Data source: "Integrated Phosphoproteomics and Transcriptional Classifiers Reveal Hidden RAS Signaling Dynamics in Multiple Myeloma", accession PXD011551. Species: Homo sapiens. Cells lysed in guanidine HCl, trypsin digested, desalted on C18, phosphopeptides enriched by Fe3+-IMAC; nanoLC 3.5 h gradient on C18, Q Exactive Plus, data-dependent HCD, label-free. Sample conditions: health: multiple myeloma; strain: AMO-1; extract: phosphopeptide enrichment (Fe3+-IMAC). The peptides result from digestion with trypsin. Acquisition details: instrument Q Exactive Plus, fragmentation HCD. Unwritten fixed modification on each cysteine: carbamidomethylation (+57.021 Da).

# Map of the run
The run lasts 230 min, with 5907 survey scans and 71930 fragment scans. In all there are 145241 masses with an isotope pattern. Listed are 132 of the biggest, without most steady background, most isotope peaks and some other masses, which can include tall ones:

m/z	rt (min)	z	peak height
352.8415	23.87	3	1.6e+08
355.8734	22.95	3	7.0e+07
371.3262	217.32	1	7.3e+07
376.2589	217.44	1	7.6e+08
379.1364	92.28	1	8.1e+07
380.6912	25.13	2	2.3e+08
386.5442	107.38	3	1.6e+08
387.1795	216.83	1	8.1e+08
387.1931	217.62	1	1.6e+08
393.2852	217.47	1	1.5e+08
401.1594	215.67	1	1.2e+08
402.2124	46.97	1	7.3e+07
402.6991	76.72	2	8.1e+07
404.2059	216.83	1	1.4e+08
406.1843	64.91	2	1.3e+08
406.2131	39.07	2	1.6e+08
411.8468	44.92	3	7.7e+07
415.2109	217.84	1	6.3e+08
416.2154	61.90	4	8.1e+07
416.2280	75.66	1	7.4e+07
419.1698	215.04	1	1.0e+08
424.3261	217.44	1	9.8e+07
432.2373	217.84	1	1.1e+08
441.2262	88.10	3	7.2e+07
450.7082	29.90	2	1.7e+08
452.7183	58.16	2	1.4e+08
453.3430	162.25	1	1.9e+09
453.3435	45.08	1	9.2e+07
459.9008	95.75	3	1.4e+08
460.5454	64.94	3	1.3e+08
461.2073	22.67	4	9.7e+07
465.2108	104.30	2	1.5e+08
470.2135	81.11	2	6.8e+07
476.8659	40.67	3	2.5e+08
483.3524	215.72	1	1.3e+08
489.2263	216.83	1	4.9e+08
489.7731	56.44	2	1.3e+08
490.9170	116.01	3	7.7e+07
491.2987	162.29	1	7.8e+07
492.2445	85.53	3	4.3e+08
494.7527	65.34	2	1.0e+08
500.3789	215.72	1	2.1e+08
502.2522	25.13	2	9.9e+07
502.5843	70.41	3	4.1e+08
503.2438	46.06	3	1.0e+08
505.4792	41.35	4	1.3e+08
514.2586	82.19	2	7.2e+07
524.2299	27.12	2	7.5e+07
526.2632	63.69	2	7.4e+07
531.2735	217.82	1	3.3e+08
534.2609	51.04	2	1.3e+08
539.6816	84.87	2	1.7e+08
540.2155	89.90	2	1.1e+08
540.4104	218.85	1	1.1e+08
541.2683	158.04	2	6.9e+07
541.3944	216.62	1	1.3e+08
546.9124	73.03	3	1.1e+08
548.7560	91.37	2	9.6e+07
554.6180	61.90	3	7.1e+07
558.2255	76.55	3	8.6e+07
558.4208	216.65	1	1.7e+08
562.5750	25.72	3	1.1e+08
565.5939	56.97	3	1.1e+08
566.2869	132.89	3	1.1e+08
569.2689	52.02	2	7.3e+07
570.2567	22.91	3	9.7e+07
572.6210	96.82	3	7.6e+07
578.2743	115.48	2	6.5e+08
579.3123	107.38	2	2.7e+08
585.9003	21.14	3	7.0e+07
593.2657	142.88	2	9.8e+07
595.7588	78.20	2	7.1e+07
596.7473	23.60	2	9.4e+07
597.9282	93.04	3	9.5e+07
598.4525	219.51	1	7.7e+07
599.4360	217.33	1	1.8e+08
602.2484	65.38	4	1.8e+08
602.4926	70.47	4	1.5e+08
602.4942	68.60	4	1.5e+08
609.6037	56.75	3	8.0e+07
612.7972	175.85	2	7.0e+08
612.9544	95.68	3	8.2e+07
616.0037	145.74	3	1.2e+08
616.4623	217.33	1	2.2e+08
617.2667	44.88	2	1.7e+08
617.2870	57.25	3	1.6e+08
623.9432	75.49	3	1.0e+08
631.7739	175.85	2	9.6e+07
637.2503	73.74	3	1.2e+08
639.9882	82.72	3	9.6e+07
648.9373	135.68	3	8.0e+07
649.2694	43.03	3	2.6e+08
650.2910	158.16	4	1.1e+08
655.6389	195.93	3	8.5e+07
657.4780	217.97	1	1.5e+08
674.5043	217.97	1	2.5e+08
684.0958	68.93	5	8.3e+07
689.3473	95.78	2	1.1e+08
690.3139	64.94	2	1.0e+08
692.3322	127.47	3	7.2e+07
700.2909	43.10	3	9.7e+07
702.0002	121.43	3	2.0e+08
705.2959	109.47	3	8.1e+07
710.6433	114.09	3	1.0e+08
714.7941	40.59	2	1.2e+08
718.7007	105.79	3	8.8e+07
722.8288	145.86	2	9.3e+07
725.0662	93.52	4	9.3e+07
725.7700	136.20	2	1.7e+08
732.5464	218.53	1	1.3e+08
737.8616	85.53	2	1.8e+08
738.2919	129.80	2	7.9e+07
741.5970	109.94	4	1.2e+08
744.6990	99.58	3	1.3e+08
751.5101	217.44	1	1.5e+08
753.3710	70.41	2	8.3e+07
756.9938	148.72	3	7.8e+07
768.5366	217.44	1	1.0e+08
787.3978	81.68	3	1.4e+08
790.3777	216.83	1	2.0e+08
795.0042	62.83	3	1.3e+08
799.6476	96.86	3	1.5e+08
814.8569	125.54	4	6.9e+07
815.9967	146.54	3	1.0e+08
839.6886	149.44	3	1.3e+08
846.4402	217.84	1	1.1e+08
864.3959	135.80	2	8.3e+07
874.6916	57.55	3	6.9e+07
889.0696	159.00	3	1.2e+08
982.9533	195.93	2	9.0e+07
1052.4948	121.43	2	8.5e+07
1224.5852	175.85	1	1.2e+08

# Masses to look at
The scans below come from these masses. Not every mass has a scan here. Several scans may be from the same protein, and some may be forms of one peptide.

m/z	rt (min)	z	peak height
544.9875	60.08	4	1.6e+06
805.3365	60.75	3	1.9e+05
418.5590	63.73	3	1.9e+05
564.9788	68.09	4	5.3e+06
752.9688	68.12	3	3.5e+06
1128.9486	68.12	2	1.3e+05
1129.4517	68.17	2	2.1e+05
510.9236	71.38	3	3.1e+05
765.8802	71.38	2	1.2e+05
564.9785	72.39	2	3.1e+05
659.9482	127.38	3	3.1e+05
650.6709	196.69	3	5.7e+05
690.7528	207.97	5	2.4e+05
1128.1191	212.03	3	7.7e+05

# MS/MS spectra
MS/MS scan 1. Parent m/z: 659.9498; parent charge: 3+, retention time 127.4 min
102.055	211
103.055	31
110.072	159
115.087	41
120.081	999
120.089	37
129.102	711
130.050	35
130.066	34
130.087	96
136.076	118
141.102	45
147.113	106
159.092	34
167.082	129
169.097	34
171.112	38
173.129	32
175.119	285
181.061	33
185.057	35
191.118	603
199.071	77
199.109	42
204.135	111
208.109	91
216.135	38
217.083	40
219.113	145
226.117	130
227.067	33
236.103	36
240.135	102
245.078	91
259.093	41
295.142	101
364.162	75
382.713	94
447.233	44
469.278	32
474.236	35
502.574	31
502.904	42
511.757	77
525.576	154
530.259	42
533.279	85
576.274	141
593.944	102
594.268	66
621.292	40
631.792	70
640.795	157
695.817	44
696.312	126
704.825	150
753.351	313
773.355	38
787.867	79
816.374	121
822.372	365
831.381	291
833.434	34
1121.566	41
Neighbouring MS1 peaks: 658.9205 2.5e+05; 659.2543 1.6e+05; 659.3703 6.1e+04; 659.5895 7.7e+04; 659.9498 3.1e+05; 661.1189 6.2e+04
What each peak is: 102.055 is E immonium, 120.081 is F immonium, 175.119 is y1, 191.118 is a2, 219.113 is b2, 226.117 is internal PQ, 259.093 is internal EE, 382.713 is y7²⁺, 447.233 is y8²⁺, 511.757 is y9²⁺, 576.274 is y10²⁺, 631.792 is y11-H2O²⁺, 640.795 is y11²⁺, 695.817 is y12-H2O²⁺, 696.312 is y12-NH3²⁺, 704.825 is y12²⁺, 753.351 is y13²⁺, 787.867 is y14-H3PO4²⁺, 831.381 is y15-H3PO4²⁺
Proposed peptide: AFSS(+79.97)PQEEEEAGFTGRR
Estimated probability: 95%

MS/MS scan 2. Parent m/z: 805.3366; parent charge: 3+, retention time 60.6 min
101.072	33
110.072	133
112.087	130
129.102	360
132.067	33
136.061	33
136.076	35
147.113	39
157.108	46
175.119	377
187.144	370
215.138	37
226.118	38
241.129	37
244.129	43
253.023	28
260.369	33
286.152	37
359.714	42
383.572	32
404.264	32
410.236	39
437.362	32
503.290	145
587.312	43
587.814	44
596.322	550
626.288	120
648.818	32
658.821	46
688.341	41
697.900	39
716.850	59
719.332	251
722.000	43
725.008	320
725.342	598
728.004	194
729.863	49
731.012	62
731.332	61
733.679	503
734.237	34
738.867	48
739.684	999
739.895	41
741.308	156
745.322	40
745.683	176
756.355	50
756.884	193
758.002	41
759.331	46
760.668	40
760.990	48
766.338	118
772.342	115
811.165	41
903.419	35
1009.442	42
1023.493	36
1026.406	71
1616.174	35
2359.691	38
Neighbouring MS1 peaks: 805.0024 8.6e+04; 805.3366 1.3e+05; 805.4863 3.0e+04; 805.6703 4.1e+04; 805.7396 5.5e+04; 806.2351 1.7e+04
What each peak is: 101.072 is Q immonium, 110.072 is H immonium, 112.087 is R-NH3 immonium, 157.108 is y1-H2O, 175.119 is y1, 286.152 is b2, 359.714 is y5²⁺, 410.236 is y6²⁺, 503.290 is y8²⁺, 587.312 is y10-H2O²⁺, 587.814 is y10-NH3²⁺, 596.322 is y10²⁺, 626.288 is b5-H3PO4, 688.341 is y12-H3PO4²⁺, 738.867 is y13-H3PO4²⁺, 741.308 is b6-H3PO4, 772.342 is prec-H3PO4³⁺
Proposed peptide: REEQT(+79.97)DTS(+79.97)DGESVTHHIRR isolated at M+1
Estimated probability: 70%
Also possible: REEQTDT(+79.97)S(+79.97)DGESVTHHIRR isolated at M+1 [15%]; REEQT(+79.97)DT(+79.97)SDGESVTHHIRR isolated at M+1 [10%]

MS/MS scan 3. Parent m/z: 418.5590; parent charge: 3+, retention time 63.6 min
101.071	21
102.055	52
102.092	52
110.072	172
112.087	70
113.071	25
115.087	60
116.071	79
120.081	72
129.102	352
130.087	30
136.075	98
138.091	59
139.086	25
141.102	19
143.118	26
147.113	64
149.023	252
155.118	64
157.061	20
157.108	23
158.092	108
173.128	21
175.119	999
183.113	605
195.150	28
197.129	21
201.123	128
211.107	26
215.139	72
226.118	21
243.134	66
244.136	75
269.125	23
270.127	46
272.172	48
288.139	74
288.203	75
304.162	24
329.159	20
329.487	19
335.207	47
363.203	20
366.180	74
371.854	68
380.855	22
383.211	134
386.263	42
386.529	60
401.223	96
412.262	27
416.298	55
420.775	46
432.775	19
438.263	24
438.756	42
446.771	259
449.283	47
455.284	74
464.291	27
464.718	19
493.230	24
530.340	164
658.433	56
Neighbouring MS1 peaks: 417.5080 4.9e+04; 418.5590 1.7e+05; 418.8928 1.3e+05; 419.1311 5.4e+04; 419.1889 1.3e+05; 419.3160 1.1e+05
What each peak is: 102.055 is a1, 112.087 is R-NH3 immonium, 157.108 is y1-H2O, 158.092 is y1-NH3, 175.119 is y1, 201.123 is a2, 211.107 is b2-H2O, 288.203 is y2, 386.263 is y6²⁺, 416.298 is y3, 420.775 is y7-H3PO4²⁺, 464.291 is y8-H3PO4²⁺, 530.340 is y4, 658.433 is y5
Proposed peptide: EVSS(+79.97)LKNKLR
Estimated probability: 90%
Also possible: EVS(+79.97)SLKNKLR [10%]

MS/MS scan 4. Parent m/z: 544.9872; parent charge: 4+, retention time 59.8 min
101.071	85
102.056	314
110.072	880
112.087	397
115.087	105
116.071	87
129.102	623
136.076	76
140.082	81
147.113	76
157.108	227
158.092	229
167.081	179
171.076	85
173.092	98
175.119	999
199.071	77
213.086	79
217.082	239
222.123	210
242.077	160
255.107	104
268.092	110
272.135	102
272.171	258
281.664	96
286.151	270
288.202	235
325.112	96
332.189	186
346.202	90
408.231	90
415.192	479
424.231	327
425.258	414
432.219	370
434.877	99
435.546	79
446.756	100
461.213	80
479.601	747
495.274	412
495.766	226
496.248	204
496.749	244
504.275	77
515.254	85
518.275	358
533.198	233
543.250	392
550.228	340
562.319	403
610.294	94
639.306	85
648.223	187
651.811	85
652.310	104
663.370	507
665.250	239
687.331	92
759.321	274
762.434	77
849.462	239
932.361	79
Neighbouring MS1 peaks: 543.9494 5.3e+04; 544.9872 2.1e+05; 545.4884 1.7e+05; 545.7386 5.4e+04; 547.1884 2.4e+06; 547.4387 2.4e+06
What each peak is: 101.071 is Q immonium, 102.056 is E immonium, 110.072 is H immonium, 112.087 is R-NH3 immonium, 157.108 is y1-H2O, 158.092 is y1-NH3, 175.119 is y1, 199.071 is internal TD-H2O, 217.082 is internal TD, 281.664 is y4²⁺, 286.151 is b2, 288.202 is y2, 332.189 is y5²⁺, 408.231 is y3-NH3, 415.192 is b3, 425.258 is y3, 515.254 is a4, 518.275 is y9²⁺, 543.250 is b4, 562.319 is y4, 610.294 is y11-H3PO4²⁺, 663.370 is y5, 759.321 is b6, 762.434 is y6, 849.462 is y7
Proposed peptide: REEQTDTS(+79.97)DGESVTHHIR
Estimated probability: 80%
Also possible: REEQTDT(+79.97)SDGESVTHHIR [15%]

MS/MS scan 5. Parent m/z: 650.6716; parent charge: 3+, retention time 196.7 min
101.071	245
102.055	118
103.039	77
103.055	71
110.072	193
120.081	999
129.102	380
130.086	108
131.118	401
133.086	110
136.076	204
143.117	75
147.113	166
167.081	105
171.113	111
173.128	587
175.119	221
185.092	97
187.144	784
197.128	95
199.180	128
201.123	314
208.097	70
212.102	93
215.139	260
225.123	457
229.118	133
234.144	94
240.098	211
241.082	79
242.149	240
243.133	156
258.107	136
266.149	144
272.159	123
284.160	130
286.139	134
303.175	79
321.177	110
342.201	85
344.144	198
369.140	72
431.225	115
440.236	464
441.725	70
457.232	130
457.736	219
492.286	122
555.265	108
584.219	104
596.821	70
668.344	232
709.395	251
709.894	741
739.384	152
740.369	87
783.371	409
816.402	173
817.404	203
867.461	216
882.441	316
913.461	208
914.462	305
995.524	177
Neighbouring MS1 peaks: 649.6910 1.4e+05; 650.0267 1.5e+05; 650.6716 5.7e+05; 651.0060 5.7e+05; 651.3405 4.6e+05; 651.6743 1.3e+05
What each peak is: 101.071 is Q immonium, 102.055 is E immonium, 110.072 is H immonium, 175.119 is y1, 225.123 is b2-NH3, 242.149 is b2, 303.175 is y2, 342.201 is internal DLL, 344.144 is internal LDD, 440.236 is y3, 441.725 is y7²⁺, 555.265 is y4, 668.344 is y5, 783.371 is y6, 882.441 is y7, 995.524 is y8
Proposed peptide: LQQELDDLLVDLDHQR
Estimated probability: 99%

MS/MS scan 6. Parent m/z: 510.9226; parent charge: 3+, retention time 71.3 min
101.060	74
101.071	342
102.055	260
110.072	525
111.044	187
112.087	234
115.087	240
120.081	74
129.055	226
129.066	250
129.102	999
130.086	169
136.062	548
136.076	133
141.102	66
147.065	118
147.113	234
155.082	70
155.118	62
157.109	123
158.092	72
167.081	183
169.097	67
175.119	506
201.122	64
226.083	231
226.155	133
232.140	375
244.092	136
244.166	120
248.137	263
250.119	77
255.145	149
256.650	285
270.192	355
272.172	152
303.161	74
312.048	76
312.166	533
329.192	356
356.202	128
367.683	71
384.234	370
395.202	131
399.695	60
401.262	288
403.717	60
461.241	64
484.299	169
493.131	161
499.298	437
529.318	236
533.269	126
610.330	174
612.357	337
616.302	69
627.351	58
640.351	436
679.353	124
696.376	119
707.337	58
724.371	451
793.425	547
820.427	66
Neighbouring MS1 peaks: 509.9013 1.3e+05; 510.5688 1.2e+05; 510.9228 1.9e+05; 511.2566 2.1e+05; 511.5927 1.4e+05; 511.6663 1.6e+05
What each peak is: 101.071 is Q immonium, 112.087 is R-NH3 immonium, 157.109 is y1-H2O, 158.092 is y1-NH3, 175.119 is y1, 248.137 is b4-NH3²⁺, 255.145 is y2-NH3, 256.650 is b4²⁺, 270.192 is b2, 272.172 is y2, 312.166 is y3-NH3, 329.192 is y3, 384.234 is b3, 403.717 is b7-H3PO4²⁺, 499.298 is y5, 610.330 is y6-NH3, 612.357 is a5, 627.351 is y6, 640.351 is b5, 696.376 is y7-H3PO4, 793.425 is y8-H3PO4
Proposed peptide: RLNQQPS(+79.97)QGLGPR
Estimated probability: 99%

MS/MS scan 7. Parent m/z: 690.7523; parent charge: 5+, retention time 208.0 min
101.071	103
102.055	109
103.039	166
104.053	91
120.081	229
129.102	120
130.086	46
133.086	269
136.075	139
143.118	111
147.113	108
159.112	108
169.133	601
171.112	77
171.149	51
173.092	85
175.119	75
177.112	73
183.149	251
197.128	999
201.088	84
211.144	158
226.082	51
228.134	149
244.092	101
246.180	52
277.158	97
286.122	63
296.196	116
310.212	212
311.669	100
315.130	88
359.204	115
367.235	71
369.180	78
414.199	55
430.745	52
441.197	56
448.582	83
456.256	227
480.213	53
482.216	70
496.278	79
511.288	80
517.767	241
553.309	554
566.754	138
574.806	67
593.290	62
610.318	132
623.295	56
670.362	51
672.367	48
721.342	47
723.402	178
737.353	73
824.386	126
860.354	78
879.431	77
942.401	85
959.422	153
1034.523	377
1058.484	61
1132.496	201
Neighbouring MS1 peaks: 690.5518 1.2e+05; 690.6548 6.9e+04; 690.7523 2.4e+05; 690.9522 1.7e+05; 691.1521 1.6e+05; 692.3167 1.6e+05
What each peak is: 101.071 is Q immonium, 102.055 is E immonium, 104.053 is M immonium, 173.092 is b2, 175.119 is y1, 277.158 is y5²⁺, 286.122 is b3-H2O, 296.196 is internal PVV, 310.212 is internal IPV, 311.669 is y6-H3PO4²⁺, 315.130 is internal AEN, 359.204 is y3, 367.235 is internal PVVA, 369.180 is y7-H3PO4²⁺, 414.199 is internal VAEN, 456.256 is y4, 496.278 is internal PVVAE, 517.767 is y10-H3PO4²⁺, 553.309 is y5, 566.754 is y10²⁺, 610.318 is internal PVVAEN, 623.295 is y11²⁺, 672.367 is y13-H3PO4²⁺, 737.353 is y7-H3PO4, 824.386 is y8-H3PO4, 860.354 is b8, 942.401 is b9-NH3, 959.422 is b9, 1034.523 is y10-H3PO4, 1058.484 is b10, 1132.496 is y10
Proposed peptide: ATMAQNENVVVQPVVAENIPVIPLSDS(+79.97)PPPSR isolated at M+1
Estimated probability: 85%
Also possible: none of these [15%]

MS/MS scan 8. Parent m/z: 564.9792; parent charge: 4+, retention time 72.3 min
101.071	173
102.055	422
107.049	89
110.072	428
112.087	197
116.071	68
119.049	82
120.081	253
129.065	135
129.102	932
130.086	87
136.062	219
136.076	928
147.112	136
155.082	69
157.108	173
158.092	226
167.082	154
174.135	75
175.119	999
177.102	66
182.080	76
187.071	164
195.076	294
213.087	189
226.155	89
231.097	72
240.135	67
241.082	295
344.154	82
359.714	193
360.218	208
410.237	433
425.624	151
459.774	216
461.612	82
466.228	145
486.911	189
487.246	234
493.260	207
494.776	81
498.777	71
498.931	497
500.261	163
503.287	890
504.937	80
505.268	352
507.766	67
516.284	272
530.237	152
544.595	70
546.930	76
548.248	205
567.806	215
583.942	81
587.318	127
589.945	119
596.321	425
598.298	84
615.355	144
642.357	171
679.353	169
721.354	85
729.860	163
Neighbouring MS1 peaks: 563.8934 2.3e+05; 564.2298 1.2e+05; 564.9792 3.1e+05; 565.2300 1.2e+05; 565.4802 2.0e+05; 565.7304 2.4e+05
What each peak is: 101.071 is Q immonium, 102.055 is a1, 110.072 is H immonium, 112.087 is R-NH3 immonium, 157.108 is y1-H2O, 158.092 is y1-NH3, 175.119 is y1, 231.097 is a2, 241.082 is b2-H2O, 359.714 is y5²⁺, 410.237 is y6²⁺, 459.774 is y7²⁺, 494.776 is y8-NH3²⁺, 503.287 is y8²⁺, 567.806 is y9²⁺, 587.318 is y10-H2O²⁺, 596.321 is y10²⁺
Proposed peptide: EEQT(+79.97)DTS(+79.97)DGESVTHHIRR
Estimated probability: 35%
Also possible: EEQT(+79.97)DT(+79.97)SDGESVTHHIRR [30%]; EEQTDT(+79.97)S(+79.97)DGESVTHHIRR [20%]

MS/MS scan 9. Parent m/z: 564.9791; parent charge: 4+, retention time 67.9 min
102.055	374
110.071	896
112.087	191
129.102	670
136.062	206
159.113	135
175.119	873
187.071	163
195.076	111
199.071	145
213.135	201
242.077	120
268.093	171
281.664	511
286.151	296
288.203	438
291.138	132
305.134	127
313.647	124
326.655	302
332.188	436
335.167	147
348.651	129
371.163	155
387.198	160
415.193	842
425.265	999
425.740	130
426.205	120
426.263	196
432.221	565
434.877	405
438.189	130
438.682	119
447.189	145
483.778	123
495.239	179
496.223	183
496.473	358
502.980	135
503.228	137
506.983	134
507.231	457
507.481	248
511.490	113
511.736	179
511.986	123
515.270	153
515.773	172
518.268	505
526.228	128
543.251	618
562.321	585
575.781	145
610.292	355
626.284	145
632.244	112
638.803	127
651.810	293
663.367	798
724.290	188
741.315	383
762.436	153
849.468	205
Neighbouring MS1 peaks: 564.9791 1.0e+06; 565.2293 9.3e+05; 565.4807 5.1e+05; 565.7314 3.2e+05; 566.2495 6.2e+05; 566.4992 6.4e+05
What each peak is: 102.055 is E immonium, 110.071 is H immonium, 112.087 is R-NH3 immonium, 175.119 is y1, 187.071 is internal GE, 213.135 is y3²⁺, 281.664 is y4²⁺, 286.151 is b2, 288.203 is y2, 313.647 is b5-H3PO4²⁺, 332.188 is y5²⁺, 371.163 is b6-H3PO4²⁺, 387.198 is a3, 415.193 is b3, 425.265 is y3, 518.268 is y9²⁺, 526.228 is b4-NH3, 543.251 is b4, 562.321 is y4, 575.781 is y10²⁺, 610.292 is y11-H3PO4²⁺, 626.284 is b5-H3PO4, 663.367 is y5, 741.315 is b6-H3PO4, 762.436 is y6, 849.468 is y7
Proposed peptide: REEQT(+79.97)DTS(+79.97)DGESVTHHIR
Estimated probability: 90%

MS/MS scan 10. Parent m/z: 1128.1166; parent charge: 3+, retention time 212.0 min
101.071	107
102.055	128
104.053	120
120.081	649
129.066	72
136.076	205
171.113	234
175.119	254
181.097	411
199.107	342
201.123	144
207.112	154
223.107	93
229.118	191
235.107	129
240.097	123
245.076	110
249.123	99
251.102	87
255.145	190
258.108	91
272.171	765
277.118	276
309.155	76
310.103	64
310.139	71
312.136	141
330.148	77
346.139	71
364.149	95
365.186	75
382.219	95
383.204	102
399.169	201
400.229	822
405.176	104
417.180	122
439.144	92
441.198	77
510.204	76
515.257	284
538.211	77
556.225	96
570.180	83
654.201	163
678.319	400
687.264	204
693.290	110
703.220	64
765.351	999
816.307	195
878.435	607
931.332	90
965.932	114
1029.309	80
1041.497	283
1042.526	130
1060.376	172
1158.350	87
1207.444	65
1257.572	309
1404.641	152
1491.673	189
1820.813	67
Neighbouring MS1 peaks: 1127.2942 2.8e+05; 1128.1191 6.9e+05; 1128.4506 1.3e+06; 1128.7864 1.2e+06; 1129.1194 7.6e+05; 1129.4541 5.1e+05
What each peak is: 101.071 is Q immonium, 102.055 is E immonium, 104.053 is M immonium, 120.081 is F immonium, 136.076 is Y immonium, 171.113 is internal PT-CO, 175.119 is y1, 181.097 is internal PT-H2O, 199.107 is internal PT, 201.123 is a2, 207.112 is internal SF-CO, 223.107 is internal SY-CO, 229.118 is b2, 235.107 is internal SF, 240.097 is internal EQ-H2O, 245.076 is internal ED, 249.123 is internal EF-CO, 251.102 is internal SY, 255.145 is y2-NH3, 258.108 is internal EQ, 272.171 is y2, 277.118 is internal EF, 312.136 is internal PTM-H2O, 330.148 is internal PTM, 346.139 is internal SFE-H2O, 364.149 is internal SFE, 382.219 is y3-H2O, 383.204 is y3-NH3, 400.229 is y3, 405.176 is internal FEQ, 417.180 is internal PTMS, 441.198 is b4-H3PO4, 515.257 is y4, 556.225 is b5-H3PO4, 654.201 is b5, 678.319 is y5, 687.264 is b6-H3PO4, 693.290 is internal PTMSFE, 765.351 is y6, 816.307 is b7-H3PO4, 878.435 is y7, 931.332 is b8-H3PO4, 965.932 is y16-H2O²⁺, 1029.309 is b8, 1041.497 is y8, 1060.376 is b9-H3PO4, 1158.350 is b9, 1207.444 is b10-H3PO4, 1257.572 is y10, 1404.641 is y11, 1491.673 is y12, 1820.813 is y15
Proposed peptide: VEET(+79.97)DMEDEFEQPTMSFESYLSYDQPR
Estimated probability: 99%

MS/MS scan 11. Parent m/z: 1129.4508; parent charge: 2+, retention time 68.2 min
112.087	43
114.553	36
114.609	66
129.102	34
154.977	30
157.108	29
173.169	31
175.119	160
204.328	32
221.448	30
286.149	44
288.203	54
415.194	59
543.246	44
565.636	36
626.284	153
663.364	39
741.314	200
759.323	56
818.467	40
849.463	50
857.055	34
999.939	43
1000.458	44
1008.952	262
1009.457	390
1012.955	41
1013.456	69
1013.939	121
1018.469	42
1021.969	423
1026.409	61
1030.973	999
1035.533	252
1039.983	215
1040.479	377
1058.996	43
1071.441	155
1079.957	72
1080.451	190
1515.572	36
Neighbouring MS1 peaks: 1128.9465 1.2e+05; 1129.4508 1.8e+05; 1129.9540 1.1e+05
What each peak is: 112.087 is R-NH3 immonium, 157.108 is y1-H2O, 175.119 is y1, 286.149 is b2, 288.203 is y2, 415.194 is b3, 543.246 is b4, 626.284 is b5-H2O, 663.364 is y5, 741.314 is b6-H2O, 759.323 is b6, 849.463 is y7, 1035.533 is y9, 1079.957 is prec-H3PO4²⁺, 1080.451 is prec-H3PO4²⁺ iso1
Proposed peptide: REEQTDT(+79.97)S(+79.97)DGESVTHHIR isolated at M+1
Estimated probability: 50%
Also possible: REEQT(+79.97)DTS(+79.97)DGESVTHHIR isolated at M+1 [30%]; REEQT(+79.97)DT(+79.97)SDGESVTHHIR isolated at M+1 [15%]

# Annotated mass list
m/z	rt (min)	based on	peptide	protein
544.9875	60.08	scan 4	REEQTDTS(+79.97)DGESVTHHIR (site uncertain)	GNL1
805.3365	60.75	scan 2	REEQT(+79.97)DTS(+79.97)DGESVTHHIRR isolated at M+1 (site uncertain)	GNL1
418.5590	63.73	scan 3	EVSS(+79.97)LKNKLR (site uncertain)	MYH9
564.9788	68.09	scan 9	REEQT(+79.97)DTS(+79.97)DGESVTHHIR	GNL1
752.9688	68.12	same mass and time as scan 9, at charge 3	REEQT(+79.97)DTS(+79.97)DGESVTHHIR	GNL1
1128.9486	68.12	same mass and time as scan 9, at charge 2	REEQT(+79.97)DTS(+79.97)DGESVTHHIR	GNL1
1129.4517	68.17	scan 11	REEQTDT(+79.97)S(+79.97)DGESVTHHIR isolated at M+1 (site uncertain)	GNL1
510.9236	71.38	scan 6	RLNQQPS(+79.97)QGLGPR	GNL1
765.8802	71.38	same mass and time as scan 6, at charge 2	RLNQQPS(+79.97)QGLGPR	GNL1
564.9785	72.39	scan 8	EEQT(+79.97)DTS(+79.97)DGESVTHHIRR (site uncertain)	GNL1
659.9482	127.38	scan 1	AFSS(+79.97)PQEEEEAGFTGRR	ELOA
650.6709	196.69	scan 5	LQQELDDLLVDLDHQR	MYH9
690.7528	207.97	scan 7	ATMAQNENVVVQPVVAENIPVIPLSDS(+79.97)PPPSR isolated at M+1	NKTR
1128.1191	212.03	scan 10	VEET(+79.97)DMEDEFEQPTMSFESYLSYDQPR	ELOA

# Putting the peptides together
- Scans 1 and 10: 2 peptides of Elongin-A (ELOA, Q14241). These scans cover residues 391-417 and 513-529 of its 772 residues.
- Scans 2, 4, 6, 8, 9 and 11: 4 peptides of Guanine nucleotide-binding protein-like 1 (GNL1, P36915). These scans cover residues 44-74 of its 607 residues.
- Scans 3 and 5: 2 peptides of Myosin-9 (MYH9, P35579). These scans cover residues 1418-1433 and 1913-1922 of its 1960 residues.